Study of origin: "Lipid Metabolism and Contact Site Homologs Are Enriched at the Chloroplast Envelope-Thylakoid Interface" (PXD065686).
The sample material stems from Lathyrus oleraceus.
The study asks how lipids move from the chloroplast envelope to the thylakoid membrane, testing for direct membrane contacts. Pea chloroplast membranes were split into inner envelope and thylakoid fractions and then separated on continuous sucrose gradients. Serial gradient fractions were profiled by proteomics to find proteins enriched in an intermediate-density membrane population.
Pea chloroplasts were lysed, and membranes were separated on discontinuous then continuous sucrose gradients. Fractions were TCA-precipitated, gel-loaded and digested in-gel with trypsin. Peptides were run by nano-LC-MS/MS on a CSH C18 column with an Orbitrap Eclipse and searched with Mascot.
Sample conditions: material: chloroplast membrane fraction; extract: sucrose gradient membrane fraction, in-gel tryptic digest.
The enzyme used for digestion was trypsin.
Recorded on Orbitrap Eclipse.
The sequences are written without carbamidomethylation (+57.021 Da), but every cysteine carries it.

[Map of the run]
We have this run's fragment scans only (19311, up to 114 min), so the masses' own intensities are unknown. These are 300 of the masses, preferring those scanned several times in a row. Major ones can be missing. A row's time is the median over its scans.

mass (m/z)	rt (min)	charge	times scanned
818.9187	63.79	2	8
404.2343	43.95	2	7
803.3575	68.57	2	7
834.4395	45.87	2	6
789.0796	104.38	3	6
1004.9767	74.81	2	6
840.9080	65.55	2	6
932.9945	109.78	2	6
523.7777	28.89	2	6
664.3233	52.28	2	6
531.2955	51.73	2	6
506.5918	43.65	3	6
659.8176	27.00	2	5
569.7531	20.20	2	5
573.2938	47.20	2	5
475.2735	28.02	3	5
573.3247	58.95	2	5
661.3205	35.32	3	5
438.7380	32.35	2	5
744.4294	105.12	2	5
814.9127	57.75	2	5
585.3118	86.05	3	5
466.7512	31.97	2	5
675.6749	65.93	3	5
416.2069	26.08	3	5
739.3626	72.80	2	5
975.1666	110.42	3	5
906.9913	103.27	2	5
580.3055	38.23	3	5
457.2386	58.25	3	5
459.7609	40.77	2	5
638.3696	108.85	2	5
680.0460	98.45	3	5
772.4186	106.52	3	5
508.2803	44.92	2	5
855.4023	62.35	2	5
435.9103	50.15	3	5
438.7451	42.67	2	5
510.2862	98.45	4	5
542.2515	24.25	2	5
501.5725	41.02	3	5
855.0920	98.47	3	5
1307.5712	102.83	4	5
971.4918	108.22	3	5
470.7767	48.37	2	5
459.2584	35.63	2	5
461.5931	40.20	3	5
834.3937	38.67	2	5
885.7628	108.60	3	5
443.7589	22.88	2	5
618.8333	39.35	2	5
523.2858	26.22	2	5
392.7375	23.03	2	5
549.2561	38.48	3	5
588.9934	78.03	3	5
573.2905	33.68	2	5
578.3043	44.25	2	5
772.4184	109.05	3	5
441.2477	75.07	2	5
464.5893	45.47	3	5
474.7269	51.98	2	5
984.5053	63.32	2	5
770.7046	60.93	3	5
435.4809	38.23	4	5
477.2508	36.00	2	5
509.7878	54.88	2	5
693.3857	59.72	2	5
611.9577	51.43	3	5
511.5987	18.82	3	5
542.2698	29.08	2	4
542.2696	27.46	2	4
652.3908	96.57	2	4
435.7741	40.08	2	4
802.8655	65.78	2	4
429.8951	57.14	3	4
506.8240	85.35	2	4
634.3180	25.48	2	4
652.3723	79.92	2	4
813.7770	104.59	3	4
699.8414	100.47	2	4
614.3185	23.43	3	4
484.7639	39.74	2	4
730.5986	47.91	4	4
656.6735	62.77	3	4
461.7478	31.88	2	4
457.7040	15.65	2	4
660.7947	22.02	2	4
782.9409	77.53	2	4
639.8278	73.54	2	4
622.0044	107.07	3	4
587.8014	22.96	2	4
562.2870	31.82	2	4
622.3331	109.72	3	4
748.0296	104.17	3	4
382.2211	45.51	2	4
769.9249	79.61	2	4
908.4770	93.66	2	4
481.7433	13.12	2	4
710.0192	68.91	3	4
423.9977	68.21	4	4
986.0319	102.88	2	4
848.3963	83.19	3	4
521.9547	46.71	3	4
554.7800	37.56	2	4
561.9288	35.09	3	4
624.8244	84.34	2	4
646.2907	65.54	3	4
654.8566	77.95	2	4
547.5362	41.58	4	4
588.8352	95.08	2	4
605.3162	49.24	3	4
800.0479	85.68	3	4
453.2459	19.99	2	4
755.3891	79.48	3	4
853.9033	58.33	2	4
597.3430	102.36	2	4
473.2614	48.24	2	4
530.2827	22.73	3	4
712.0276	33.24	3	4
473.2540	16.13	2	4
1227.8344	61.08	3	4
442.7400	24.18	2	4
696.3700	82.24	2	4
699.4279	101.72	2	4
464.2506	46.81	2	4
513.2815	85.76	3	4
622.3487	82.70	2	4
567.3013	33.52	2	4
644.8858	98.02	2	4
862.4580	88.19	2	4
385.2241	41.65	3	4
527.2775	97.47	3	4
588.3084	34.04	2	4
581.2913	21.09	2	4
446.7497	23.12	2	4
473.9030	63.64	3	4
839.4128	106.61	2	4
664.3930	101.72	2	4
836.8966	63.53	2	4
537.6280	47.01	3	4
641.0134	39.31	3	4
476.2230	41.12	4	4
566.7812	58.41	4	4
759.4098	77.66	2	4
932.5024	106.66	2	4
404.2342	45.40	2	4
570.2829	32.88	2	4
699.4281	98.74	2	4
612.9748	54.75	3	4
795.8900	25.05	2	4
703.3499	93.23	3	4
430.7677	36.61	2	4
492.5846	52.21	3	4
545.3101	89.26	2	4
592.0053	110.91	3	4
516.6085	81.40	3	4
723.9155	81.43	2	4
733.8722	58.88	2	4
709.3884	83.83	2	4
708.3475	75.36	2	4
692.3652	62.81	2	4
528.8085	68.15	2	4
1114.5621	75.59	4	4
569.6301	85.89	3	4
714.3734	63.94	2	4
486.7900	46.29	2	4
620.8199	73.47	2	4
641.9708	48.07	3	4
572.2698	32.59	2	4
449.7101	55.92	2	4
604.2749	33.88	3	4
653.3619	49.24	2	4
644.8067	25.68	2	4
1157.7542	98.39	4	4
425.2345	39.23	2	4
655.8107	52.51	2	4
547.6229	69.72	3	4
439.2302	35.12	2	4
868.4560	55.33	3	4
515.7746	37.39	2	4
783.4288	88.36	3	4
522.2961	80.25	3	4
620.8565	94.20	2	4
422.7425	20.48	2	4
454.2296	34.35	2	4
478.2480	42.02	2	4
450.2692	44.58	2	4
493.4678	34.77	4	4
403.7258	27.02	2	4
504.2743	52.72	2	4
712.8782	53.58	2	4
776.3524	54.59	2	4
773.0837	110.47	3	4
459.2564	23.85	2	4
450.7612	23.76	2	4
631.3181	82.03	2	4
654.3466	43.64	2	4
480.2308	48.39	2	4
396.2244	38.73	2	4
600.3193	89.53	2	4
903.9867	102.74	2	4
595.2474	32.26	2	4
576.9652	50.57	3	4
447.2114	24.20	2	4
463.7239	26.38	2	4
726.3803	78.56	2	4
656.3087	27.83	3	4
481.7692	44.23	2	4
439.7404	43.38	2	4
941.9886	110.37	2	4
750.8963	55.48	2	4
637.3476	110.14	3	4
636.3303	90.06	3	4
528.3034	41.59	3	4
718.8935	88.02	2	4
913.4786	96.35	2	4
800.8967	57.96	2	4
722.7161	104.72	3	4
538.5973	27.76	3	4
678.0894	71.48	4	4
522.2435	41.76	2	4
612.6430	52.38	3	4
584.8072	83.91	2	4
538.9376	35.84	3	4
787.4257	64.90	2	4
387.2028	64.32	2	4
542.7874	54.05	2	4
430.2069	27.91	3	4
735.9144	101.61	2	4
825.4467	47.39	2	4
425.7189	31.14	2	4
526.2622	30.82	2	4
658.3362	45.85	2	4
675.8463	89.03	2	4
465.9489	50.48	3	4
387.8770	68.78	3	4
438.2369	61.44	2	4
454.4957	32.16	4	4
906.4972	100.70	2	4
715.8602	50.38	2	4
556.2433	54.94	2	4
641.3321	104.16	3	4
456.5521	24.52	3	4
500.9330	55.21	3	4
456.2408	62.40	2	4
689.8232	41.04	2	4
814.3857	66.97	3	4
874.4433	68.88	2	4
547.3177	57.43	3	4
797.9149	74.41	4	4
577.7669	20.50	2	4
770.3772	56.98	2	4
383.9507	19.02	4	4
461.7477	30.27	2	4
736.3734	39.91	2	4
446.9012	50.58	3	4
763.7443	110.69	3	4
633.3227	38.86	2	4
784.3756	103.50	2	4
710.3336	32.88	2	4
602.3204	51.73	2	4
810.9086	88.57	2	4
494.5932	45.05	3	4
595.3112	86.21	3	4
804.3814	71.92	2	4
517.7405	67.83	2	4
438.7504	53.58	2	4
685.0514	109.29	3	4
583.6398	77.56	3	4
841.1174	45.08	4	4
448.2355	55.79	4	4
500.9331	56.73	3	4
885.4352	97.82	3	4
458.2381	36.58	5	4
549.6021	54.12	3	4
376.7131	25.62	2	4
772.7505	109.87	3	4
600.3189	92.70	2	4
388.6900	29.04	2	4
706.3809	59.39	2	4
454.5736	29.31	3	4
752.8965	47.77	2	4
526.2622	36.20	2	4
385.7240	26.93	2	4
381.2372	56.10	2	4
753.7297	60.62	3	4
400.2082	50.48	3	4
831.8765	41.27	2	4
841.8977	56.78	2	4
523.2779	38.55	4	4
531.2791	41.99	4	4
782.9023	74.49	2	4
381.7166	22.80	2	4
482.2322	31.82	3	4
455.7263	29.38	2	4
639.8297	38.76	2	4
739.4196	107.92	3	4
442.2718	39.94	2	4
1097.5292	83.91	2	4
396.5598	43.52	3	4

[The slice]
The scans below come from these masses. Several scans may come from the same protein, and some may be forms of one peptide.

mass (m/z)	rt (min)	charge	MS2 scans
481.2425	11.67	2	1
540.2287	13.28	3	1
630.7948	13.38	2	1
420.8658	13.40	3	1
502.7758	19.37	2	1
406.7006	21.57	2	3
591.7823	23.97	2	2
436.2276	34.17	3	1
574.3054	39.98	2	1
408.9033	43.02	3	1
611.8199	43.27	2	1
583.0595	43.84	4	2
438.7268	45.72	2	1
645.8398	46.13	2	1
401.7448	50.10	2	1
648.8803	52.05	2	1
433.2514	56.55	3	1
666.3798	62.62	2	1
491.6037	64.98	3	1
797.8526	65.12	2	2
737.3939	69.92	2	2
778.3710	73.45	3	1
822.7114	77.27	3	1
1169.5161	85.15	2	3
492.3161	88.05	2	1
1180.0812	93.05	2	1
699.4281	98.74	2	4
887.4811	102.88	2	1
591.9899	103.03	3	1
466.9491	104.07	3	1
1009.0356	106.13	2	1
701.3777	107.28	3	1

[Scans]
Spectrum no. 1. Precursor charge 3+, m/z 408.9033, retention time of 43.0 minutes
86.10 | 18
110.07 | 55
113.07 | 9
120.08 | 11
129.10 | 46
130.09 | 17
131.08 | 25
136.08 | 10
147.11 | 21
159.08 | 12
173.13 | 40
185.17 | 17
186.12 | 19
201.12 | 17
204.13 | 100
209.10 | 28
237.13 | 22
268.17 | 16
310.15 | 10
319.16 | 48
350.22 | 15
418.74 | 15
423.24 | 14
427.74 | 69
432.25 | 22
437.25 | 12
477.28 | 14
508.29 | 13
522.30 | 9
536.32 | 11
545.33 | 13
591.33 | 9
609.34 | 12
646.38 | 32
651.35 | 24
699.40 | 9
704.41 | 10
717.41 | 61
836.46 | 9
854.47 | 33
Match: ASLVHATLIDGK
Match confidence: 0.99
Not ruled out: none
Source protein: Cytochrome P450 monooxygenase 37 (KIW84_044339, A0A9D5AVA3)
Assigned peaks: 147.11 (y1), 204.13 (y2), 319.16 (y3), 432.25 (y4), 545.33 (y5), 646.38 (y6), 717.41 (y7), 854.47 (y8), 427.74 (y8^2), 477.28 (y9^2), 159.08 (b2), 508.29 (b5), 129.10 (y1-H2O), 130.09 (y1-NH3), 186.12 (y2-H2O), 699.40 (y7-H2O), 836.46 (y8-H2O), 418.74 (y8-H2O^2), 131.08 (a2), 173.13 (SL-CO internal), 201.12 (SL internal), 209.10 (HA internal), 237.13 (VH internal), 310.15 (HAT internal), 350.22 (LVH internal), 423.24 (HATL internal), 437.25 (SLVH internal), 86.10 (imm. L/I), 110.07 (imm. H)

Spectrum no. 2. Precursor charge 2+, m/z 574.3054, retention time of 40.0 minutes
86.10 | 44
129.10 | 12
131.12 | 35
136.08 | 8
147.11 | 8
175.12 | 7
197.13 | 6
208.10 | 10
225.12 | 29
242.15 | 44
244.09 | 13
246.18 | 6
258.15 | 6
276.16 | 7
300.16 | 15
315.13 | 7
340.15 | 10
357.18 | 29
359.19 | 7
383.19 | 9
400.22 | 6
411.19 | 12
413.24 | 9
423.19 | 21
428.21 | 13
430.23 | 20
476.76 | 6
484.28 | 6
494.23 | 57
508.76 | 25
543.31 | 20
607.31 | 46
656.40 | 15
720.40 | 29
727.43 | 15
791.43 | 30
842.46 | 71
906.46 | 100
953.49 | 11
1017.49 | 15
Match: LQDALIAM[Oxidation]EK
Match confidence: 0.99
Not ruled out: none
Source protein: Glucose-6-phosphate isomerase (KIW84_022096, A0A9D5BAR9)
Assigned peaks: 147.11 (y1), 276.16 (y2), 423.19 (y3), 494.23 (y4), 607.31 (y5), 720.40 (y6), 791.43 (y7), 906.46 (y8), 242.15 (b2), 357.18 (b3), 428.21 (b4), 129.10 (y1-H2O), 258.15 (y2-H2O), 359.19 (y3-CH4SO), 430.23 (y4-CH4SO), 543.31 (y5-CH4SO), 656.40 (y6-CH4SO), 727.43 (y7-CH4SO), 842.46 (y8-CH4SO), 1017.49 (y9-NH3), 508.76 (y9-H2O^2), 225.12 (b2-NH3), 340.15 (b3-NH3), 411.19 (b4-NH3), 400.22 (a4), 244.09 (QD internal), 300.16 (DAL internal), 315.13 (QDA internal), 413.24 (DALI internal), 86.10 (imm. L/I)

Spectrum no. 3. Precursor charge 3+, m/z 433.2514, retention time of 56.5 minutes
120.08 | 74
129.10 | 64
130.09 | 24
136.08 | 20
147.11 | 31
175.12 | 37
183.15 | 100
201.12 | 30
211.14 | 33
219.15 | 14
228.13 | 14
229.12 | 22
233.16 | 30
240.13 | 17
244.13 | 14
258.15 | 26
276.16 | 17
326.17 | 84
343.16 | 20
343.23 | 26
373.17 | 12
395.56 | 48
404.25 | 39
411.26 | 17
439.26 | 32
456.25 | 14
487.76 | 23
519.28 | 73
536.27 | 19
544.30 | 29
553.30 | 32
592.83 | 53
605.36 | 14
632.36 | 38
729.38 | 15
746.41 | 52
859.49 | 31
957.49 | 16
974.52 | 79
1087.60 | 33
Match: IPLDLNIN[Deamidated]KEK
Match confidence: 0.99
Not ruled out: none
Source protein: Protein TIC110, chloroplastic (TIC110, O24303)
Assigned peaks: 147.11 (y1), 276.16 (y2), 404.25 (y3), 519.28 (y4), 632.36 (y5), 746.41 (y6), 859.49 (y7), 974.52 (y8), 487.76 (y8^2), 1087.60 (y9), 544.30 (y9^2), 592.83 (y10^2), 395.56 (y10^3), 211.14 (b2), 439.26 (b4), 129.10 (y1-H2O), 130.09 (y1-NH3), 729.38 (y6-NH3), 957.49 (y8-NH3), 183.15 (a2), 411.26 (a4), 201.12 (LD-CO internal), 228.13 (LN internal), 229.12 (LD internal), 244.13 (N[Deamidated]K internal), 326.17 (PLD internal), 343.16 (DLN internal), 373.17 (N[Deamidated]KE internal), 456.25 (LDLN internal), 553.30 (PLDLN internal)

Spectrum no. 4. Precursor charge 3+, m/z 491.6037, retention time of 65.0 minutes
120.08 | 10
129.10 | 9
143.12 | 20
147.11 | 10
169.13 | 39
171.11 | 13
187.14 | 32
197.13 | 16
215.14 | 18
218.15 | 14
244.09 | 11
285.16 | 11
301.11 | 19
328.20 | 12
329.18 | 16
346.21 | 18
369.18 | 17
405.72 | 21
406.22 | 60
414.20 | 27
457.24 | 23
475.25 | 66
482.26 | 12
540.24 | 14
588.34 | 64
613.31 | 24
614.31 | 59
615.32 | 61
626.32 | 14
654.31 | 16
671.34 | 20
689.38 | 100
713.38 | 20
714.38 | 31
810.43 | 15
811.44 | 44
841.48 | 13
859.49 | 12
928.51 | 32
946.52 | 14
Match: LGNEISGLTLEQAK
Match confidence: 0.99
Not ruled out: none
Source protein: 60S ribosomal protein L12 (KIW84_011434, A0A9D5BEX2)
Assigned peaks: 147.11 (y1), 218.15 (y2), 346.21 (y3), 475.25 (y4), 588.34 (y5), 689.38 (y6), 859.49 (y8), 946.52 (y9), 171.11 (b2), 285.16 (b3), 414.20 (b4), 614.31 (b6), 671.34 (b7), 129.10 (y1-H2O), 328.20 (y3-H2O), 329.18 (y3-NH3), 457.24 (y4-H2O), 841.48 (y8-H2O), 928.51 (y9-H2O), 654.31 (b7-NH3), 143.12 (a2), 187.14 (LT-CO internal), 197.13 (LT-H2O internal), 215.14 (LT internal), 244.09 (NE internal), 301.11 (GNE internal)

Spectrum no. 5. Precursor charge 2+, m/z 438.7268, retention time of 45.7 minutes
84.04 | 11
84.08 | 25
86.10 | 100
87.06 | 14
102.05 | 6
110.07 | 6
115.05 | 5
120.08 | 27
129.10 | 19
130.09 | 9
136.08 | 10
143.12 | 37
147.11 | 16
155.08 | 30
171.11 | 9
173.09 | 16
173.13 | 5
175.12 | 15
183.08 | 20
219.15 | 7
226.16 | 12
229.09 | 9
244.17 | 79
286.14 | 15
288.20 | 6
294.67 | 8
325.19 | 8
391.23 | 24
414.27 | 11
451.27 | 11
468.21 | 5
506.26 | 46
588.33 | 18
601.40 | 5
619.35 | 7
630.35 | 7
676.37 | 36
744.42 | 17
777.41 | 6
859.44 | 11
Match: EAGLDFPK
Match confidence: 0.99
Not ruled out: none
Source protein: Glucose-6-phosphate isomerase (KIW84_022096, A0A9D5BAR9)
Assigned peaks: 147.11 (y1), 244.17 (y2), 391.23 (y3), 506.26 (y4), 619.35 (y5), 676.37 (y6), 129.10 (y1-H2O), 130.09 (y1-NH3), 226.16 (y2-H2O), 183.08 (b2-H2O), 468.21 (b5-H2O), 102.05 (a1), 173.09 (a2), 143.12 (GL-CO internal), 171.11 (GL internal), 286.14 (GLD internal), 84.04 (imm. E-H2O), 84.08 (imm. K-NH3), 86.10 (imm. L/I), 120.08 (imm. F)

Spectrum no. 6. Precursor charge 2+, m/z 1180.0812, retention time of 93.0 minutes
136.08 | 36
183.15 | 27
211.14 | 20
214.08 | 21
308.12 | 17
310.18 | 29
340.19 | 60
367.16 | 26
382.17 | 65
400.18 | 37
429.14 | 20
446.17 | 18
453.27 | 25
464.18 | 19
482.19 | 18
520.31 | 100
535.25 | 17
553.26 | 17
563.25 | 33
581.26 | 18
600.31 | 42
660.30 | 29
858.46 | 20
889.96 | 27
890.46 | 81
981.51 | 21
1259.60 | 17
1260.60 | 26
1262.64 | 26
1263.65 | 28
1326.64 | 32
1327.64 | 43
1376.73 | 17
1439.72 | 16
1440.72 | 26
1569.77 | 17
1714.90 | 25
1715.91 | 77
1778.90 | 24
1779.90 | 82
Match: SSGYSVPLEIM[Oxidation]PTGQFEPLYK
Match confidence: 0.90
Not ruled out: none
Source protein: Cytochrome P450 monooxygenase 37 (KIW84_044339, A0A9D5AVA3)
Assigned peaks: 310.18 (y2), 520.31 (y4), 981.51 (y8), 1326.64 (y11), 1439.72 (y12), 1778.90 (y15), 889.96 (y15^2), 482.19 (b5), 581.26 (b6), 1262.64 (y11-CH4SO), 214.08 (b3-H2O), 464.18 (b5-H2O), 563.25 (b6-H2O), 660.30 (b7-H2O), 1259.60 (b12-H2O), 553.26 (a6), 308.12 (SGY internal), 340.19 (PLE internal), 453.27 (PLEI internal), 600.31 (PLEIM[Oxidation] internal), 136.08 (imm. Y), 1263.65 (y11-CH4SO iso1), 1327.64 (y11 iso1), 1440.72 (y12 iso1)

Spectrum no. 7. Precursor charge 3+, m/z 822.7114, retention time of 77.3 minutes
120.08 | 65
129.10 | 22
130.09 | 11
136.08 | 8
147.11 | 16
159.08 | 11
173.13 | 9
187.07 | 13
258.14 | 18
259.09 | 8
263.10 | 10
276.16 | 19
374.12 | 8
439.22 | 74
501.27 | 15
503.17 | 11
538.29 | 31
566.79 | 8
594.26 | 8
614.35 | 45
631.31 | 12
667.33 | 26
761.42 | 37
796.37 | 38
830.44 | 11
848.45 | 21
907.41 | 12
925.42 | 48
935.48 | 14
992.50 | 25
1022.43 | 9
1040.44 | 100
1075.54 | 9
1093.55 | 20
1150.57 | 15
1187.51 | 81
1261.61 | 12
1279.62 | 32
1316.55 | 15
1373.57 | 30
Match: KTVGDIFSSGTGEFDEEEVYEK
Match confidence: 0.99
Not ruled out: none
Source protein: Protein TIC110, chloroplastic (TIC110, O24303)
Assigned peaks: 147.11 (y1), 276.16 (y2), 439.22 (y3), 538.29 (y4), 667.33 (y5), 796.37 (y6), 925.42 (y7), 1040.44 (y8), 1187.51 (y9), 594.26 (y9^2), 1316.55 (y10), 1373.57 (y11), 501.27 (b5), 614.35 (b6), 761.42 (b7), 848.45 (b8), 935.48 (b9), 992.50 (b10), 1093.55 (b11), 1150.57 (b12), 1279.62 (b13), 129.10 (y1-H2O), 130.09 (y1-NH3), 258.14 (y2-H2O), 907.41 (y7-H2O), 1022.43 (y8-H2O), 830.44 (b8-H2O), 1075.54 (b11-H2O), 566.79 (b12-H2O^2), 1261.61 (b13-H2O), 631.31 (b13-H2O^2), 159.08 (GT internal), 187.07 (GE internal), 259.09 (EE internal), 263.10 (FD internal), 120.08 (imm. F), 136.08 (imm. Y)

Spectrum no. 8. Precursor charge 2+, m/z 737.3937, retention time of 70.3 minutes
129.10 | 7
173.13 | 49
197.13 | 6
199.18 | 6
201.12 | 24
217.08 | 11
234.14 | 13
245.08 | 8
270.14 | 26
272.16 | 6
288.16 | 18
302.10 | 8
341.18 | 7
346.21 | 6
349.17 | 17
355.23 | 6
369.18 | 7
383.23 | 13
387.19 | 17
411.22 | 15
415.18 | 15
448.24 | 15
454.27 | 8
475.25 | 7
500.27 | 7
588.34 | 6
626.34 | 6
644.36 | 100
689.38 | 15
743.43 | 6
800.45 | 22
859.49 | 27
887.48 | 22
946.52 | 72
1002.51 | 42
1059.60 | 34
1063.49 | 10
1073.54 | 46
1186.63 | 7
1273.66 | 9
Compared with scan 4, this peptide measures about 0.98 Da heavier. Shared peaks include that scan's y3, y4, y5, y6, y8 and y9. Shifted by that mass: scan 4's b4 to 415.18.
Match: LGN[Deamidated]EISGLTLEQAK
Match confidence: 0.95
Not ruled out: none
Source protein: 60S ribosomal protein L12 (KIW84_011434, A0A9D5BEX2)
Assigned peaks: 346.21 (y3), 475.25 (y4), 588.34 (y5), 689.38 (y6), 859.49 (y8), 946.52 (y9), 1059.60 (y10), 415.18 (b4), 129.10 (y1-H2O), 201.12 (y2-NH3), 387.19 (a4), 272.16 (GLT internal), 302.10 (GN[Deamidated]E internal)

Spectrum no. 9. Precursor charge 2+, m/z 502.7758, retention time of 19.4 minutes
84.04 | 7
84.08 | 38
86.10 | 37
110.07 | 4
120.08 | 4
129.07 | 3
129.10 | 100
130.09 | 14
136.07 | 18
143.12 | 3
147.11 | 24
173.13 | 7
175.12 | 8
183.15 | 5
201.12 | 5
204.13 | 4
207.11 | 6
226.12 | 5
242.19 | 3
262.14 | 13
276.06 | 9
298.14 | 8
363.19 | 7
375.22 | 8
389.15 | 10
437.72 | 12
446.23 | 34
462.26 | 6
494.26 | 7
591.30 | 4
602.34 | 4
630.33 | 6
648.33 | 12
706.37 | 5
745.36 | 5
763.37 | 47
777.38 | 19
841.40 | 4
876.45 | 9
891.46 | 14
Match: IKDCIIDK
Match confidence: 0.99
Not ruled out: none
Source protein: Glucose-1-phosphate adenylyltransferase (KIW84_040216, A0A9D5AJT3)
Assigned peaks: 147.11 (y1), 262.14 (y2), 375.22 (y3), 648.33 (y5), 763.37 (y6), 891.46 (y7), 446.23 (y7^2), 242.19 (b2), 630.33 (b5), 129.10 (y1-H2O), 130.09 (y1-NH3), 745.36 (y6-H2O), 437.72 (y7-NH3^2), 494.26 (parent-NH3^2), 276.06 (DC internal), 389.15 (DCI internal), 84.08 (imm. K-NH3), 86.10 (imm. L/I)

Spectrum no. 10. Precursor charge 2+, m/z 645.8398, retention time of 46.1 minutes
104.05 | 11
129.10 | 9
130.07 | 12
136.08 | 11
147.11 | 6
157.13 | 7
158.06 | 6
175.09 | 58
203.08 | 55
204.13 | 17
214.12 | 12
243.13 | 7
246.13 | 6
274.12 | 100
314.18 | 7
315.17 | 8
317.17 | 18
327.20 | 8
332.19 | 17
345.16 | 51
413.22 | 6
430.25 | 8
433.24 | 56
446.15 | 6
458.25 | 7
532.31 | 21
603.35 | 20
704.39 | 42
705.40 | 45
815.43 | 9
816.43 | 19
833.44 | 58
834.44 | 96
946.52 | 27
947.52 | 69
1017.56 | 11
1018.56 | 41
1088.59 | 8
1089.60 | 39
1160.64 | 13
Match: MAAAIETAVTQGK
Match confidence: 0.99
Not ruled out: none
Source protein: Protein TIC110, chloroplastic (TIC110, O24303)
Assigned peaks: 147.11 (y1), 204.13 (y2), 332.19 (y3), 433.24 (y4), 532.31 (y5), 603.35 (y6), 704.39 (y7), 833.44 (y8), 946.52 (y9), 1017.56 (y10), 1088.59 (y11), 203.08 (b2), 274.12 (b3), 345.16 (b4), 458.25 (b5), 129.10 (y1-H2O), 314.18 (y3-H2O), 315.17 (y3-NH3), 815.43 (y8-H2O), 175.09 (a2), 246.13 (a3), 317.17 (a4), 430.25 (a5), 214.12 (AAA internal), 243.13 (IE internal), 327.20 (AAAI internal), 104.05 (imm. M)

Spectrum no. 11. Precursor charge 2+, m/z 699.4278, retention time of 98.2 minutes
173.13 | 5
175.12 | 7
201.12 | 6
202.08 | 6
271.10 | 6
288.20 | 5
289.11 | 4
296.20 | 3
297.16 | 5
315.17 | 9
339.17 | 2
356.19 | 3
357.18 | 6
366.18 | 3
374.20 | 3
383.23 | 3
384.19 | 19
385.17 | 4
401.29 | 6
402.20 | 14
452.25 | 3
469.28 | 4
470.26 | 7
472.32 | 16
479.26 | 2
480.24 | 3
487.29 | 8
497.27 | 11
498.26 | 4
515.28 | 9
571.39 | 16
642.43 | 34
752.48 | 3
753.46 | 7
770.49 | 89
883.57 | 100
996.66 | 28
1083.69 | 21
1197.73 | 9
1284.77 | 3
Match: LSNSLIQAVALLR
Match confidence: 0.99
Not ruled out: none
Source protein: Protein TIC110, chloroplastic (TIC110, O24303)
Assigned peaks: 175.12 (y1), 288.20 (y2), 401.29 (y3), 472.32 (y4), 571.39 (y5), 642.43 (y6), 770.49 (y7), 883.57 (y8), 996.66 (y9), 1083.69 (y10), 1197.73 (y11), 1284.77 (y12), 201.12 (b2), 315.17 (b3), 402.20 (b4), 515.28 (b5), 753.46 (y7-NH3), 297.16 (b3-H2O), 384.19 (b4-H2O), 385.17 (b4-NH3), 497.27 (b5-H2O), 498.26 (b5-NH3), 173.13 (a2), 374.20 (a4), 487.29 (a5), 202.08 (SN internal), 271.10 (SNS-H2O internal), 289.11 (SNS internal)

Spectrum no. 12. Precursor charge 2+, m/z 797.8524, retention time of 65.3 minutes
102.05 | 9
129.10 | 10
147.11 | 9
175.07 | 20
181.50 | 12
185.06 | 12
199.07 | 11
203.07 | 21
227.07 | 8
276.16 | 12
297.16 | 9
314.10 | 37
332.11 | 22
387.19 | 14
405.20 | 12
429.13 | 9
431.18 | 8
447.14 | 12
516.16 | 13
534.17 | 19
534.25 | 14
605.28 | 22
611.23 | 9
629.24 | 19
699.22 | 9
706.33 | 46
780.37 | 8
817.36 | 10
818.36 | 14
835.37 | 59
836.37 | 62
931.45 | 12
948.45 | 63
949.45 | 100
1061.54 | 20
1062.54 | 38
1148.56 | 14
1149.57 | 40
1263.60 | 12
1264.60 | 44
Match: DSEDSLLETAEEEK
Match confidence: 0.99
Not ruled out: none
Source protein: Protein TIC110, chloroplastic (TIC110, O24303)
Assigned peaks: 147.11 (y1), 276.16 (y2), 405.20 (y3), 534.25 (y4), 605.28 (y5), 706.33 (y6), 835.37 (y7), 948.45 (y8), 1061.54 (y9), 1148.56 (y10), 1263.60 (y11), 203.07 (b2), 332.11 (b3), 447.14 (b4), 534.17 (b5), 129.10 (y1-H2O), 387.19 (y3-H2O), 817.36 (y7-H2O), 185.06 (b2-H2O), 314.10 (b3-H2O), 429.13 (b4-H2O), 516.16 (b5-H2O), 629.24 (b6-H2O), 175.07 (a2), 431.18 (ETAE internal), 102.05 (imm. E), 836.37 (y7 iso1)

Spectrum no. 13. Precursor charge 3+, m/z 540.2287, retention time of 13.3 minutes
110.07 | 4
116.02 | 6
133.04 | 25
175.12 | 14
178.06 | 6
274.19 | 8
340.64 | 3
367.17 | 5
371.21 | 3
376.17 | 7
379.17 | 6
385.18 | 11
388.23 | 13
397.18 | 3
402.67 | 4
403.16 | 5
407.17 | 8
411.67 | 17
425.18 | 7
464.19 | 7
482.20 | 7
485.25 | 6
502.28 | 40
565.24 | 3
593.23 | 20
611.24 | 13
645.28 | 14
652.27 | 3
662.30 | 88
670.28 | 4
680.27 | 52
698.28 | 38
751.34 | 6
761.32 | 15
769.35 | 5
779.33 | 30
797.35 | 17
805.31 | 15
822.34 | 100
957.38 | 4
Match: ESAHGESVCCNNVR
Match confidence: 0.99
Not ruled out: none
Source protein: Uncharacterized protein (KIW84_053031, A0A9D5AG35)
Assigned peaks: 175.12 (y1), 274.19 (y2), 388.23 (y3), 502.28 (y4), 662.30 (y5), 822.34 (y6), 411.67 (y6^2), 425.18 (b4), 482.20 (b5), 611.24 (b6), 698.28 (b7), 797.35 (b8), 957.38 (b9), 371.21 (y3-NH3), 485.25 (y4-NH3), 645.28 (y5-NH3), 805.31 (y6-NH3), 403.16 (y6-NH3^2), 407.17 (b4-H2O), 464.19 (b5-H2O), 593.23 (b6-H2O), 680.27 (b7-H2O), 340.64 (b7-H2O^2), 779.33 (b8-H2O), 397.18 (a4), 670.28 (a7), 769.35 (a8), 110.07 (imm. H), 133.04 (imm. C(cam))

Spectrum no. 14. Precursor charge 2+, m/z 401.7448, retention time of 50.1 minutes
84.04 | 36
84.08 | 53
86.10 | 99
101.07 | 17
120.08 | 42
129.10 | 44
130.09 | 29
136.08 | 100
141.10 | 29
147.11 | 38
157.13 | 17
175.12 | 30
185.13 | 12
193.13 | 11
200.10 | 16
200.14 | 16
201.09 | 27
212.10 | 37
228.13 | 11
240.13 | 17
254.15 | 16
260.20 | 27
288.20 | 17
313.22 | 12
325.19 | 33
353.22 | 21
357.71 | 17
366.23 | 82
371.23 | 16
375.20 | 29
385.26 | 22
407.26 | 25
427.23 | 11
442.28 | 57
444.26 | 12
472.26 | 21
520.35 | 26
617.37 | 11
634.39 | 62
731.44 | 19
Match: APNLFLK
Match confidence: 0.99
Not ruled out: none
Source protein: Glucose-6-phosphate isomerase (KIW84_022096, A0A9D5BAR9)
Assigned peaks: 147.11 (y1), 260.20 (y2), 407.26 (y3), 520.35 (y4), 634.39 (y5), 731.44 (y6), 366.23 (y6^2), 129.10 (y1-H2O), 130.09 (y1-NH3), 617.37 (y5-NH3), 357.71 (y6-NH3^2), 141.10 (a2), 200.14 (NL-CO internal), 212.10 (PN internal), 228.13 (NL internal), 325.19 (PNL internal), 375.20 (NLF internal), 472.26 (PNLF internal), 84.08 (imm. K-NH3), 86.10 (imm. L/I), 120.08 (imm. F)

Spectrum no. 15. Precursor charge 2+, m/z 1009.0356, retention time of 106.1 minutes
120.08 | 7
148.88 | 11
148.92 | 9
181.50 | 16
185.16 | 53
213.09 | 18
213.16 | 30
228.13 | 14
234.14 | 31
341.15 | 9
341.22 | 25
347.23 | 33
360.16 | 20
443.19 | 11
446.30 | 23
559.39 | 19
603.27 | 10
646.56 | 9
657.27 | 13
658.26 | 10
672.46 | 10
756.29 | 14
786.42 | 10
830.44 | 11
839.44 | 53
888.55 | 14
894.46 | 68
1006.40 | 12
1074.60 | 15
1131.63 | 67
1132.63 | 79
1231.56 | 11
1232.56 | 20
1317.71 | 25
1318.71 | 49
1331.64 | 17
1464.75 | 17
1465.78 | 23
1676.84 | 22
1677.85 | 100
Match: IVQPDFWGGESELLVLSK
Match confidence: 0.99
Not ruled out: none
Source protein: Ubiquitin thioesterase OTU (KIW84_012741, A0A9D5BIA3)
Assigned peaks: 234.14 (y2), 347.23 (y3), 446.30 (y4), 559.39 (y5), 672.46 (y6), 888.55 (y8), 1074.60 (y10), 1131.63 (y11), 1317.71 (y12), 1464.75 (y13), 1676.84 (y15), 213.16 (b2), 341.22 (b3), 894.46 (y16-NH3^2), 185.16 (a2), 213.09 (PD internal), 228.13 (VQ internal), 341.15 (QPD internal), 360.16 (PDF internal), 120.08 (imm. F), 1132.63 (y11 iso1)

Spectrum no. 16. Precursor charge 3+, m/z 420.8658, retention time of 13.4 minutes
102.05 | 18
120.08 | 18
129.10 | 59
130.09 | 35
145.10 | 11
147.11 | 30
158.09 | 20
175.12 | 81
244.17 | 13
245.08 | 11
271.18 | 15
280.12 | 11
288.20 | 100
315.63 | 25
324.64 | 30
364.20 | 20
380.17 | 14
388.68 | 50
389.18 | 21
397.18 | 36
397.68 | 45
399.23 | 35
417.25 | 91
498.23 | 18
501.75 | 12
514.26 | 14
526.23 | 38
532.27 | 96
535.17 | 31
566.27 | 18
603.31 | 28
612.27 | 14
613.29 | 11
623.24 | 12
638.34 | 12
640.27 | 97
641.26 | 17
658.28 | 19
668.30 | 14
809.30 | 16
Match: EERENADELR
Match confidence: 0.99
Not ruled out: none
Source protein: Ubiquitin thioesterase OTU (KIW84_012741, A0A9D5BIA3)
Assigned peaks: 175.12 (y1), 288.20 (y2), 417.25 (y3), 532.27 (y4), 603.31 (y5), 501.75 (y8^2), 566.27 (y9^2), 658.28 (b5), 158.09 (y1-NH3), 271.18 (y2-NH3), 399.23 (y3-H2O), 514.26 (y4-H2O), 397.18 (b3-H2O), 526.23 (b4-H2O), 640.27 (b5-H2O), 641.26 (b5-NH3), 102.05 (a1), 245.08 (DE internal)

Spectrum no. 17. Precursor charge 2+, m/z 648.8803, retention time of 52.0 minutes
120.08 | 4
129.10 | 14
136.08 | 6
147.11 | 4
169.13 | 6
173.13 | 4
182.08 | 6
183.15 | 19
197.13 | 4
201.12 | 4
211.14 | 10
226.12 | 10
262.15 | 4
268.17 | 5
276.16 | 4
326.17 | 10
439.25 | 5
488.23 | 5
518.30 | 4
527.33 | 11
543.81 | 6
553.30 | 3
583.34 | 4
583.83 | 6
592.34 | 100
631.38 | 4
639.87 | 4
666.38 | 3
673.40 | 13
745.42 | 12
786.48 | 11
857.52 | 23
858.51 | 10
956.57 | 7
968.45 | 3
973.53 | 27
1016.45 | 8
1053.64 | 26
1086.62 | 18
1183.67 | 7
Compared with scan 3, this peptide measures about 0.99 Da lighter. The peaks in common include scan 3's b2, b4, y1 and y2. Shifted by that mass: that scan's y4 to 518.30, y5 to 631.38, y6 to 745.42, y7 to 858.51, y8 to 973.53.
Match: IPLDLNINKEK
Match confidence: 0.99
Not ruled out: none
Source protein: Protein TIC110, chloroplastic (TIC110, O24303)
Assigned peaks: 147.11 (y1), 276.16 (y2), 518.30 (y4), 631.38 (y5), 745.42 (y6), 858.51 (y7), 973.53 (y8), 1086.62 (y9), 543.81 (y9^2), 1183.67 (y10), 592.34 (y10^2), 211.14 (b2), 439.25 (b4), 666.38 (b6), 129.10 (y1-H2O), 583.34 (y10-H2O^2), 583.83 (y10-NH3^2), 183.15 (a2), 639.87 (parent-H2O^2), 326.17 (PLD internal), 553.30 (PLDLN internal)

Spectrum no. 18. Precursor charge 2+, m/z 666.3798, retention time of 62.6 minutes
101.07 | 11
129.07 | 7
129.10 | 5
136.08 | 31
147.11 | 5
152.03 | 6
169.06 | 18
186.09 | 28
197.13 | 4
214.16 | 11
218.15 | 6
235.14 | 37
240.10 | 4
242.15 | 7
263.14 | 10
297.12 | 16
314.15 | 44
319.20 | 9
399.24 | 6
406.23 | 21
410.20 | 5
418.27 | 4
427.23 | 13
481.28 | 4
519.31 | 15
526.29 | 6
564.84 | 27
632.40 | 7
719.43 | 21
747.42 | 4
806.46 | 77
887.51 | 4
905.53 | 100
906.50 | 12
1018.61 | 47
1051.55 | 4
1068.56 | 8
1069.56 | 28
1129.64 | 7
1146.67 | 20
Match: GQQIVSSIISTAK
Match confidence: 0.99
Not ruled out: none
Source protein: magnesium chelatase (KIW84_062817, A0A9D4W9D3)
Assigned peaks: 147.11 (y1), 218.15 (y2), 319.20 (y3), 406.23 (y4), 519.31 (y5), 632.40 (y6), 719.43 (y7), 806.46 (y8), 905.53 (y9), 1018.61 (y10), 1146.67 (y11), 186.09 (b2), 314.15 (b3), 427.23 (b4), 129.10 (y1-H2O), 887.51 (y9-H2O), 1129.64 (y11-NH3), 564.84 (y11-H2O^2), 169.06 (b2-NH3), 297.12 (b3-NH3), 410.20 (b4-NH3), 399.24 (a4), 214.16 (QI-CO internal), 242.15 (QI internal), 101.07 (imm. Q)

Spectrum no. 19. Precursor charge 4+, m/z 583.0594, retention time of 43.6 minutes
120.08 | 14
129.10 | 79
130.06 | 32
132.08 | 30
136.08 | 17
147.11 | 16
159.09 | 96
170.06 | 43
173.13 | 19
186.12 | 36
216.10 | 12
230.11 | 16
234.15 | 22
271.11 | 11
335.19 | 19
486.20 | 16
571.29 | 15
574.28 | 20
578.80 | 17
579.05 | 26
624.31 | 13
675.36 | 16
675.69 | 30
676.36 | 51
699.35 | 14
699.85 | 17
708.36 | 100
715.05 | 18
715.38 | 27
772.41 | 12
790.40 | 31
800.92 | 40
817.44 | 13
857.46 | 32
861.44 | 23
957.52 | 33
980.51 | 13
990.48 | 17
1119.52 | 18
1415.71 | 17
Match: WTQSLLGKPAKEEANGGNLTSK
Match confidence: 0.99
Not ruled out: none
Source protein: Uncharacterized protein (KIW84_053031, A0A9D5AG35)
Assigned peaks: 147.11 (y1), 234.15 (y2), 335.19 (y3), 676.36 (y7), 790.40 (y8), 861.44 (y9), 990.48 (y10), 1119.52 (y11), 624.31 (y12^2), 1415.71 (y14), 708.36 (y14^2), 772.41 (y15^2), 800.92 (y16^2), 857.46 (y17^2), 957.52 (y19^2), 715.05 (y21^3), 129.10 (y1-H2O), 699.35 (y14-H2O^2), 699.85 (y14-NH3^2), 486.20 (b4-NH3), 578.80 (parent-NH3^4), 186.12 (GK internal), 216.10 (QS internal), 230.11 (TQ internal), 159.09 (imm. W), 579.05 (parent-NH3^4 iso1), 715.38 (y21^3 iso1)

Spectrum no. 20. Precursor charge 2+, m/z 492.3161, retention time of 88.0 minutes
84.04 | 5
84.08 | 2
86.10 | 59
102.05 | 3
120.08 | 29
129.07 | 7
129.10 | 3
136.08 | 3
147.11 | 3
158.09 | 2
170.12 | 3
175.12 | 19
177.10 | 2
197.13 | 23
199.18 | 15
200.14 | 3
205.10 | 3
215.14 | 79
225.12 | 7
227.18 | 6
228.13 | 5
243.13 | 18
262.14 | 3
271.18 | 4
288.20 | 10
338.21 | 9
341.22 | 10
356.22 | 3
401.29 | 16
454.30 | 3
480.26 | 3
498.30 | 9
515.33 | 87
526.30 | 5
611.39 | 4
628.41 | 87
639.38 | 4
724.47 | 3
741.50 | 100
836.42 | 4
Match: EILLNLLR
Match confidence: 0.99
Not ruled out: none
Source protein: Glucose-1-phosphate adenylyltransferase (KIW84_040216, A0A9D5AJT3)
Assigned peaks: 175.12 (y1), 288.20 (y2), 401.29 (y3), 515.33 (y4), 628.41 (y5), 741.50 (y6), 243.13 (b2), 356.22 (b3), 158.09 (y1-NH3), 271.18 (y2-NH3), 498.30 (y4-NH3), 611.39 (y5-NH3), 724.47 (y6-NH3), 225.12 (b2-H2O), 338.21 (b3-H2O), 102.05 (a1), 215.14 (a2), 199.18 (IL-CO internal), 200.14 (LN-CO internal), 227.18 (IL internal), 228.13 (LN internal), 341.22 (LLN internal), 454.30 (ILLN internal), 84.04 (imm. E-H2O), 86.10 (imm. L/I)

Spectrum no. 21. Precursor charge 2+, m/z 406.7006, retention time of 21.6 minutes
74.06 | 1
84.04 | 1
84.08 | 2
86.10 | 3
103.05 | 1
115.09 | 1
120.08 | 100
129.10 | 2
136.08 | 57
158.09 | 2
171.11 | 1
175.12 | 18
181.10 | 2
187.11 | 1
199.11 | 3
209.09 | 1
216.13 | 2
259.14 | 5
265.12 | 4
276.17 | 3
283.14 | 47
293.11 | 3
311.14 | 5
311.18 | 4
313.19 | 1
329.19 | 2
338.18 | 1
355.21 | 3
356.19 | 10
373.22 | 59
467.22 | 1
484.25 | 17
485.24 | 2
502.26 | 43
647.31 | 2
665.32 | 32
Match: unknown

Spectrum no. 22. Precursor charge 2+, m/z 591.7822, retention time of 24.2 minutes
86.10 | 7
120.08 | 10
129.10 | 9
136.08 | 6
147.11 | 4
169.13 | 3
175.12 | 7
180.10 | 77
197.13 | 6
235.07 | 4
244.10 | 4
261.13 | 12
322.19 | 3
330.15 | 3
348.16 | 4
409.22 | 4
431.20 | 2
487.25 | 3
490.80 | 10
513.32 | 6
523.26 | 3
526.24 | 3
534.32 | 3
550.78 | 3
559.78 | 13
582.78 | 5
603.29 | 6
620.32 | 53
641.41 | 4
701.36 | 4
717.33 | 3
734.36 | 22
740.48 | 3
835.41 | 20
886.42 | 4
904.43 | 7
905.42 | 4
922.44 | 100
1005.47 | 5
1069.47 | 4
Match: LM[Oxidation]STNPNSFR
Match confidence: 0.99
Not ruled out: none
Source protein: magnesium chelatase (KIW84_062817, A0A9D4W9D3)
Assigned peaks: 175.12 (y1), 322.19 (y2), 409.22 (y3), 523.26 (y4), 620.32 (y5), 734.36 (y6), 835.41 (y7), 922.44 (y8), 1069.47 (y9), 261.13 (b2), 348.16 (b3), 603.29 (y5-NH3), 717.33 (y6-NH3), 904.43 (y8-H2O), 905.42 (y8-NH3), 1005.47 (y9-CH4SO), 526.24 (y9-H2O^2), 197.13 (b2-CH4SO), 330.15 (b3-H2O), 431.20 (b4-H2O), 559.78 (parent-CH4SO^2), 582.78 (parent-H2O^2), 235.07 (M[Oxidation]S internal), 86.10 (imm. L/I), 120.08 (imm. F)

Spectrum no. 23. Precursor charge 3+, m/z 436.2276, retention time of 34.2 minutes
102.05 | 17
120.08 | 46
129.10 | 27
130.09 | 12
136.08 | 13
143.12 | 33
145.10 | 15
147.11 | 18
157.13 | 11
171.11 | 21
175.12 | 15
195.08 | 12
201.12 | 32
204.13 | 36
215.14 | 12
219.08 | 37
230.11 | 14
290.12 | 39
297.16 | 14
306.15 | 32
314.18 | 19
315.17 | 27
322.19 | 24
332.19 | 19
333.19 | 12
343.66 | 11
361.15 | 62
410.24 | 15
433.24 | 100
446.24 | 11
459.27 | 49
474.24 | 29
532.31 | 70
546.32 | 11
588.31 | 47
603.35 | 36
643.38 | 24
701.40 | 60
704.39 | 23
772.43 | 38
Compared with scan 10, this peptide measures about 16.00 Da heavier. Shared peaks include that scan's y1, y2, y3, y4, y5, y6 and y7. Moved by the same mass: scan 10's b2 to 219.08, b3 to 290.12, b4 to 361.15, b5 to 474.24.
Match: M[Oxidation]AAAIETAVTQGK
Match confidence: 0.99
Not ruled out: none
Source protein: Protein TIC110, chloroplastic (TIC110, O24303)
Assigned peaks: 147.11 (y1), 204.13 (y2), 332.19 (y3), 433.24 (y4), 532.31 (y5), 603.35 (y6), 704.39 (y7), 219.08 (b2), 290.12 (b3), 361.15 (b4), 474.24 (b5), 129.10 (y1-H2O), 130.09 (y1-NH3), 314.18 (y3-H2O), 315.17 (y3-NH3), 297.16 (b4-CH4SO), 410.24 (b5-CH4SO), 446.24 (a5), 143.12 (AV-CO internal), 171.11 (AV internal), 201.12 (VT internal), 230.11 (TQ internal), 102.05 (imm. E)

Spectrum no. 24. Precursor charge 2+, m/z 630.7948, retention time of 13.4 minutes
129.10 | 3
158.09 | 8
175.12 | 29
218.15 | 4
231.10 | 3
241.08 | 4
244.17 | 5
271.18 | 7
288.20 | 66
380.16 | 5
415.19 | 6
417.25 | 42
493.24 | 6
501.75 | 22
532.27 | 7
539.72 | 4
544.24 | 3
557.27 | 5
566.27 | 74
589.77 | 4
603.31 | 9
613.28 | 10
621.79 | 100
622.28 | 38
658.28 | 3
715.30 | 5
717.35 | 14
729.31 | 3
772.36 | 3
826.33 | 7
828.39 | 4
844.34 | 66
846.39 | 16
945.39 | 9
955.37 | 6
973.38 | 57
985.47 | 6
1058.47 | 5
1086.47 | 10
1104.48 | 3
The same neutral mass as scan 16, in a different charge state and at about the same time. The peaks in common include that scan's b5, y1, y2, y3, y4, y5, y8^2 and y9^2.
Match: EERENADELR
Match confidence: 0.99
Not ruled out: none
Source protein: Ubiquitin thioesterase OTU (KIW84_012741, A0A9D5BIA3)
Assigned peaks: 175.12 (y1), 288.20 (y2), 417.25 (y3), 532.27 (y4), 603.31 (y5), 717.35 (y6), 846.39 (y7), 501.75 (y8^2), 566.27 (y9^2), 415.19 (b3), 544.24 (b4), 658.28 (b5), 729.31 (b6), 844.34 (b7), 973.38 (b8), 1086.47 (b9), 158.09 (y1-NH3), 271.18 (y2-NH3), 828.39 (y7-H2O), 985.47 (y8-NH3), 493.24 (y8-NH3^2), 557.27 (y9-H2O^2), 241.08 (b2-H2O), 826.33 (b7-H2O), 955.37 (b8-H2O), 231.10 (a2), 945.39 (a8), 1058.47 (a9), 621.79 (parent-H2O^2), 622.28 (parent-NH3^2)

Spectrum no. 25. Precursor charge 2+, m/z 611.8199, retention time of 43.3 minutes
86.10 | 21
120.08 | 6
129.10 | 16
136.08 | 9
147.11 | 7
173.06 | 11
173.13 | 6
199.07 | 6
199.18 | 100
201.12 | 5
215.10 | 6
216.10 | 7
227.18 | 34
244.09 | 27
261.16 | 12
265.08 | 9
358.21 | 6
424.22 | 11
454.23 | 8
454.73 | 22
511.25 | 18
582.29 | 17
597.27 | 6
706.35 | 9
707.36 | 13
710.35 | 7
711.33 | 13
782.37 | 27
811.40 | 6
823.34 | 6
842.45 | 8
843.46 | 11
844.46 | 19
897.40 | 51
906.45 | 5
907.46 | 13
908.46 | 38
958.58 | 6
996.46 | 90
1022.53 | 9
Match: LIVDAEASYNK
Match confidence: 0.99
Not ruled out: none
Source protein: NADH dehydrogenase [ubiquinone] 1 beta subcomplex subunit 9 (KIW84_050111, A0A9D5A8Y8)
Assigned peaks: 147.11 (y1), 261.16 (y2), 424.22 (y3), 511.25 (y4), 582.29 (y5), 711.33 (y6), 782.37 (y7), 897.40 (y8), 996.46 (y9), 227.18 (b2), 129.10 (y1-H2O), 199.18 (a2), 215.10 (VD internal), 86.10 (imm. L/I), 136.08 (imm. Y)

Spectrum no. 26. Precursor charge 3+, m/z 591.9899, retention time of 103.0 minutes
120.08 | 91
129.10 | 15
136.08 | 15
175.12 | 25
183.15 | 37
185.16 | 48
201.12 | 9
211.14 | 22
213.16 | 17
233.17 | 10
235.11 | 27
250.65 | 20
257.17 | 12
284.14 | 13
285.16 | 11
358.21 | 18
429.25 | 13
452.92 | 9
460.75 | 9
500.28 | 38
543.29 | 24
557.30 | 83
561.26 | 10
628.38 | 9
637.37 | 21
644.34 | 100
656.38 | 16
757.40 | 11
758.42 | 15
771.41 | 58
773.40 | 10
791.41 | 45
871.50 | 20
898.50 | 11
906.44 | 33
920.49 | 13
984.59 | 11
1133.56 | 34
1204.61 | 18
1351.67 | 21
Match: VIPIFAGGLDFSGPVER
Match confidence: 0.99
Not ruled out: none
Source protein: magnesium chelatase (KIW84_062817, A0A9D4W9D3)
Assigned peaks: 175.12 (y1), 500.28 (y4), 250.65 (y4^2), 557.30 (y5), 644.34 (y6), 791.41 (y7), 906.44 (y8), 1133.56 (y11), 1204.61 (y12), 1351.67 (y13), 213.16 (b2), 773.40 (y7-H2O), 185.16 (a2), 183.15 (IP-CO internal), 211.14 (IP internal), 235.11 (FS internal), 358.21 (PIF internal), 429.25 (PIFA internal), 543.29 (PIFAGG internal), 120.08 (imm. F)

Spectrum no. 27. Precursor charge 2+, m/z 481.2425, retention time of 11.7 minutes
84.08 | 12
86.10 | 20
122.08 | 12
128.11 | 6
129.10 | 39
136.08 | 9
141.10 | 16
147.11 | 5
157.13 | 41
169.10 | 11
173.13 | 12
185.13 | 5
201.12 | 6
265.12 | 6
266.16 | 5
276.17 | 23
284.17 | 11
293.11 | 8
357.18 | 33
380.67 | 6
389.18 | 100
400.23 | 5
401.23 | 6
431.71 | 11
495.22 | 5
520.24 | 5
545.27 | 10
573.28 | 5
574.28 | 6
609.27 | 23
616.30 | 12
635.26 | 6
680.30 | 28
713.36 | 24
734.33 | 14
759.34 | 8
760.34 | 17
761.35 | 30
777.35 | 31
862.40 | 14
Match: AIPANSNM[Oxidation]K
Match confidence: 0.99
Not ruled out: none
Source protein: Cytochrome P450 monooxygenase 37 (KIW84_044339, A0A9D5AVA3)
Assigned peaks: 147.11 (y1), 495.22 (y4), 609.27 (y5), 680.30 (y6), 777.35 (y7), 389.18 (y7^2), 185.13 (b2), 129.10 (y1-H2O), 545.27 (y5-CH4SO), 616.30 (y6-CH4SO), 713.36 (y7-CH4SO), 759.34 (y7-H2O), 357.18 (y7-CH4SO^2), 380.67 (y7-NH3^2), 157.13 (a2), 141.10 (PA-CO internal), 169.10 (PA internal), 84.08 (imm. K-NH3), 86.10 (imm. L/I)

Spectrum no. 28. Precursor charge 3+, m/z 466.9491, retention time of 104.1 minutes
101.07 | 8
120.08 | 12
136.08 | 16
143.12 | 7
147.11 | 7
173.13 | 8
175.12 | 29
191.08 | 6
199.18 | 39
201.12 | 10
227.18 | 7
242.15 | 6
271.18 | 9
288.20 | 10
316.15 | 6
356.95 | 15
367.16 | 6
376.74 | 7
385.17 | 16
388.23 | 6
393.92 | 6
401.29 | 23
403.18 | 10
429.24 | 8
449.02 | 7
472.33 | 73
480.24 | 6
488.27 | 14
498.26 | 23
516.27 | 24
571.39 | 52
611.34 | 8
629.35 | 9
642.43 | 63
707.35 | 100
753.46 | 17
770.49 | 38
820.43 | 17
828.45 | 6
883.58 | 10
Relative to scan 11, the neutral mass is about 0.98 Da heavier. The peaks in common include that scan's y1, y2, y3, y4, y5, y6, y7 and y8. Moved by the same mass: scan 11's b3 to 316.15, b4 to 403.18, b5 to 516.27.
Match: LSN[Deamidated]SLIQAVALLR
Match confidence: 0.98
Not ruled out: none
Source protein: Protein TIC110, chloroplastic (TIC110, O24303)
Assigned peaks: 175.12 (y1), 288.20 (y2), 401.29 (y3), 472.33 (y4), 571.39 (y5), 642.43 (y6), 770.49 (y7), 883.58 (y8), 201.12 (b2), 316.15 (b3), 403.18 (b4), 516.27 (b5), 629.35 (b6), 828.45 (b8), 271.18 (y2-NH3), 753.46 (y7-NH3), 385.17 (b4-H2O), 498.26 (b5-H2O), 611.34 (b6-H2O), 173.13 (a2), 488.27 (a5), 199.18 (LI-CO internal), 227.18 (LI internal), 242.15 (IQ internal), 429.24 (N[Deamidated]SLI internal), 101.07 (imm. Q)

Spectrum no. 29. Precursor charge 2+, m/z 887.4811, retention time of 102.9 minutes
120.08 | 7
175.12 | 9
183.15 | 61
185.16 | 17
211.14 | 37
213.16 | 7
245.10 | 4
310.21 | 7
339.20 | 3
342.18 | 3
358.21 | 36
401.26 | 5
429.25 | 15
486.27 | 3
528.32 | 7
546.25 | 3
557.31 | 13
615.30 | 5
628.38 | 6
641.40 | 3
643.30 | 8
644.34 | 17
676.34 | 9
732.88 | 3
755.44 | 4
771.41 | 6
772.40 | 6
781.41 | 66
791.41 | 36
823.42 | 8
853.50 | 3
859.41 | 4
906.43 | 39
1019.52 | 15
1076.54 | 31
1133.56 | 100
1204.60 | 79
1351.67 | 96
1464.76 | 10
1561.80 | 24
Same neutral mass as scan 26, at another charge and at about the same time. The peaks in common include that scan's y1, y5, y6, y7, y8, y11, y12 and y13.
Match: VIPIFAGGLDFSGPVER
Match confidence: 0.99
Not ruled out: none
Source protein: magnesium chelatase (KIW84_062817, A0A9D4W9D3)
Assigned peaks: 175.12 (y1), 557.31 (y5), 644.34 (y6), 791.41 (y7), 906.43 (y8), 1019.52 (y9), 1076.54 (y10), 1133.56 (y11), 1204.60 (y12), 1351.67 (y13), 676.34 (y13^2), 1464.76 (y14), 732.88 (y14^2), 1561.80 (y15), 781.41 (y15^2), 213.16 (b2), 310.21 (b3), 641.40 (b6), 755.44 (b8), 772.40 (y15-H2O^2), 185.16 (a2), 183.15 (IP-CO internal), 211.14 (IP internal), 358.21 (PIF internal), 429.25 (PIFA internal), 486.27 (PIFAG internal), 120.08 (imm. F)

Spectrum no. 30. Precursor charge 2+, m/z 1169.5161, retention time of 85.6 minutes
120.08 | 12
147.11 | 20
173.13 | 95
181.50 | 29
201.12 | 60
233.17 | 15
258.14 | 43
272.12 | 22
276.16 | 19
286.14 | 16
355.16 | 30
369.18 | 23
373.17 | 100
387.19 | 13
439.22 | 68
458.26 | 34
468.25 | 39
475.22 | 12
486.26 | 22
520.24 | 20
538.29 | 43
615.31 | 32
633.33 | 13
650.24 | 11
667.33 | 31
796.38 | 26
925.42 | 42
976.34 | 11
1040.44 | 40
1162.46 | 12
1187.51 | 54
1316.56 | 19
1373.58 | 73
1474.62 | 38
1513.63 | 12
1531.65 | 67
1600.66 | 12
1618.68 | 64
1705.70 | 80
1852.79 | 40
Against scan 7, the neutral mass is about 128.09 Da lighter. Shared peaks include that scan's y4, y5, y6, y7, y8, y9, y10 and y11. Shifted by that mass: that scan's b5 to 373.17 (b4 here), b6 to 486.26 (b5 here), b7 to 633.33 (b6 here).
Match: TVGDIFSSGTGEFDEEEVYEK
Match confidence: 0.99
Not ruled out: none
Source protein: Protein TIC110, chloroplastic (TIC110, O24303)
Assigned peaks: 147.11 (y1), 276.16 (y2), 439.22 (y3), 538.29 (y4), 667.33 (y5), 796.38 (y6), 925.42 (y7), 1040.44 (y8), 1187.51 (y9), 1316.56 (y10), 1373.58 (y11), 1474.62 (y12), 1531.65 (y13), 1618.68 (y14), 1705.70 (y15), 1852.79 (y16), 201.12 (b2), 258.14 (b3), 373.17 (b4), 486.26 (b5), 633.33 (b6), 1513.63 (y13-H2O), 1600.66 (y14-H2O), 355.16 (b4-H2O), 468.25 (b5-H2O), 615.31 (b6-H2O), 173.13 (a2), 458.26 (a5), 272.12 (VGD internal), 286.14 (GDI internal), 120.08 (imm. F)

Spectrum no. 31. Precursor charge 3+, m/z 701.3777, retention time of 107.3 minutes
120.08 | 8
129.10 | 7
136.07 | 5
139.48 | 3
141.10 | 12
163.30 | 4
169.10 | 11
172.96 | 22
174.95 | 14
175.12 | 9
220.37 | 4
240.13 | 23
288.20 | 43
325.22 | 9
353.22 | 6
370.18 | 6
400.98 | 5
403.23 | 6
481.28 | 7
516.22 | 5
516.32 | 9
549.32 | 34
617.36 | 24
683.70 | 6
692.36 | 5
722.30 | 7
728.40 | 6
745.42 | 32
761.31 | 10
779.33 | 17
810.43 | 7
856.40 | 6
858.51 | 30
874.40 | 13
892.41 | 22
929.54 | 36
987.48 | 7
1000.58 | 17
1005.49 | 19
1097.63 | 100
Match: TSEM[Oxidation]SAVGLLPAALQTIDIR
Match confidence: 0.99
Not ruled out: none
Source protein: Glucose-6-phosphate isomerase (KIW84_022096, A0A9D5BAR9)
Assigned peaks: 175.12 (y1), 288.20 (y2), 403.23 (y3), 516.32 (y4), 617.36 (y5), 745.42 (y6), 858.51 (y7), 929.54 (y8), 1000.58 (y9), 1097.63 (y10), 549.32 (y10^2), 722.30 (b7), 779.33 (b8), 892.41 (b9), 1005.49 (b10), 728.40 (y6-NH3), 761.31 (b8-H2O), 874.40 (b9-H2O), 987.48 (b10-H2O), 141.10 (PA-CO internal), 169.10 (PA internal), 240.13 (PAA internal), 353.22 (LPAA internal), 481.28 (PAALQ internal)

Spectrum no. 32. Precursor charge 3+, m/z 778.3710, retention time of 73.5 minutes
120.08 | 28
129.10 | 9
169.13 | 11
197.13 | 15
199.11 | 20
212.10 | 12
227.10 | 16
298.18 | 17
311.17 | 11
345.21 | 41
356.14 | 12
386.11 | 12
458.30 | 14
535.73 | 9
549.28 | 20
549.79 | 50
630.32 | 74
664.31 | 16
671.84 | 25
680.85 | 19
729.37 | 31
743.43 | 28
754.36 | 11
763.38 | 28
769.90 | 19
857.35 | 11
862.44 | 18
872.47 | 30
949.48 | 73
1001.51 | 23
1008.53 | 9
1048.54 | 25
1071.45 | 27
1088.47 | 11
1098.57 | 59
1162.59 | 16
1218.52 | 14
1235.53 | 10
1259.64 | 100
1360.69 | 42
Match: QCNLDKDVDFPEEGVELPTK
Match confidence: 0.90
Not ruled out: none
Source protein: magnesium chelatase (KIW84_062817, A0A9D4W9D3)
Assigned peaks: 345.21 (y3), 458.30 (y4), 743.43 (y7), 872.47 (y8), 1001.51 (y9), 1098.57 (y10), 549.79 (y10^2), 1088.47 (b9), 1235.53 (b10), 129.10 (y1-H2O), 386.11 (b3-NH3), 857.35 (b7-NH3), 1071.45 (b9-NH3), 535.73 (b9-H2O^2), 1218.52 (b10-NH3), 199.11 (PT internal), 227.10 (PE internal), 356.14 (PEE internal), 120.08 (imm. F)

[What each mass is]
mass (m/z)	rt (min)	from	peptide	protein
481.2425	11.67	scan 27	AIPANSNM[Oxidation]K	Cytochrome P450 monooxygenase 37 (A0A9D5AVA3)
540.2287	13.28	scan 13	ESAHGESVCCNNVR	Uncharacterized protein (A0A9D5AG35)
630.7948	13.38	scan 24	EERENADELR	Ubiquitin thioesterase OTU (A0A9D5BIA3)
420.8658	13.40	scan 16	EERENADELR	Ubiquitin thioesterase OTU (A0A9D5BIA3)
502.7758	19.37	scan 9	IKDCIIDK	Glucose-1-phosphate adenylyltransferase (A0A9D5AJT3)
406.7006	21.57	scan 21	unlabelled	-
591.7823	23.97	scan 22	LM[Oxidation]STNPNSFR	magnesium chelatase (A0A9D4W9D3)
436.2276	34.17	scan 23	M[Oxidation]AAAIETAVTQGK	TIC110
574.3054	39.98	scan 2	LQDALIAM[Oxidation]EK	Glucose-6-phosphate isomerase (A0A9D5BAR9)
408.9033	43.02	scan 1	ASLVHATLIDGK	Cytochrome P450 monooxygenase 37 (A0A9D5AVA3)
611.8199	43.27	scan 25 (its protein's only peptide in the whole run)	LIVDAEASYNK	NADH dehydrogenase [ubiquinone] 1 beta subcomplex subunit 9 (A0A9D5A8Y8) (rests on one peptide)
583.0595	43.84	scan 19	WTQSLLGKPAKEEANGGNLTSK	Uncharacterized protein (A0A9D5AG35)
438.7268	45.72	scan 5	EAGLDFPK	Glucose-6-phosphate isomerase (A0A9D5BAR9)
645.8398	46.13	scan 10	MAAAIETAVTQGK	TIC110
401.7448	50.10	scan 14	APNLFLK	Glucose-6-phosphate isomerase (A0A9D5BAR9)
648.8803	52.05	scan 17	IPLDLNINKEK	TIC110
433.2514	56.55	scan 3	IPLDLNIN[Deamidated]KEK	TIC110
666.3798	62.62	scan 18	GQQIVSSIISTAK	magnesium chelatase (A0A9D4W9D3)
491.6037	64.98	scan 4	LGNEISGLTLEQAK	60S ribosomal protein L12 (A0A9D5BEX2)
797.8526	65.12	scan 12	DSEDSLLETAEEEK	TIC110
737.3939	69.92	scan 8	LGN[Deamidated]EISGLTLEQAK	60S ribosomal protein L12 (A0A9D5BEX2)
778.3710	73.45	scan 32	QCNLDKDVDFPEEGVELPTK	magnesium chelatase (A0A9D4W9D3)
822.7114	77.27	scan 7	KTVGDIFSSGTGEFDEEEVYEK	TIC110
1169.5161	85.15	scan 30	TVGDIFSSGTGEFDEEEVYEK	TIC110
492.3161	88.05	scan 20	EILLNLLR	Glucose-1-phosphate adenylyltransferase (A0A9D5AJT3)
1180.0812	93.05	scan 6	SSGYSVPLEIM[Oxidation]PTGQFEPLYK	Cytochrome P450 monooxygenase 37 (A0A9D5AVA3)
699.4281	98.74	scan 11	LSNSLIQAVALLR	TIC110
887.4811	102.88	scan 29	VIPIFAGGLDFSGPVER	magnesium chelatase (A0A9D4W9D3)
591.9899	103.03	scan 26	VIPIFAGGLDFSGPVER	magnesium chelatase (A0A9D4W9D3)
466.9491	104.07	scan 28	LSN[Deamidated]SLIQAVALLR	TIC110
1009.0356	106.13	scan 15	IVQPDFWGGESELLVLSK	Ubiquitin thioesterase OTU (A0A9D5BIA3)
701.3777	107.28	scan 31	TSEM[Oxidation]SAVGLLPAALQTIDIR	Glucose-6-phosphate isomerase (A0A9D5BAR9)

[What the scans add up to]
- Scans 1, 6 and 27: 3 peptides of Cytochrome P450 monooxygenase 37 (KIW84_044339, A0A9D5AVA3). These scans cover residues 112-120, 174-185 and 316-336 of its 436 residues.
- Scans 2, 5, 14 and 31: 4 peptides of Glucose-6-phosphate isomerase (KIW84_022096, A0A9D5BAR9). These scans cover residues 114-123, 149-155, 270-277 and 312-331 of its 616 residues.
- Scans 3, 7, 10, 11, 12, 17, 23, 28 and 30: 6 peptides of Protein TIC110, chloroplastic (TIC110, O24303). These scans cover residues 810-822, 853-885, 898-910 and 980-993 of its 996 residues.
- Scans 9 and 20: 2 peptides of Glucose-1-phosphate adenylyltransferase (KIW84_040216, A0A9D5AJT3). These scans cover residues 310-317 and 467-474 of its 521 residues.
- Scans 13 and 19: 2 peptides of Uncharacterized protein (KIW84_053031, A0A9D5AG35). These scans cover residues 116-137 and 189-202 of its 246 residues.
- Scans 15, 16 and 24: 2 peptides of Ubiquitin thioesterase OTU (KIW84_012741, A0A9D5BIA3). These scans cover residues 152-161 and 198-215 of its 272 residues.
- Scans 18, 22, 26, 29 and 32: 4 peptides of magnesium chelatase (KIW84_062817, A0A9D4W9D3). These scans cover residues 357-373, 757-789 and 1333-1342 of its 1383 residues.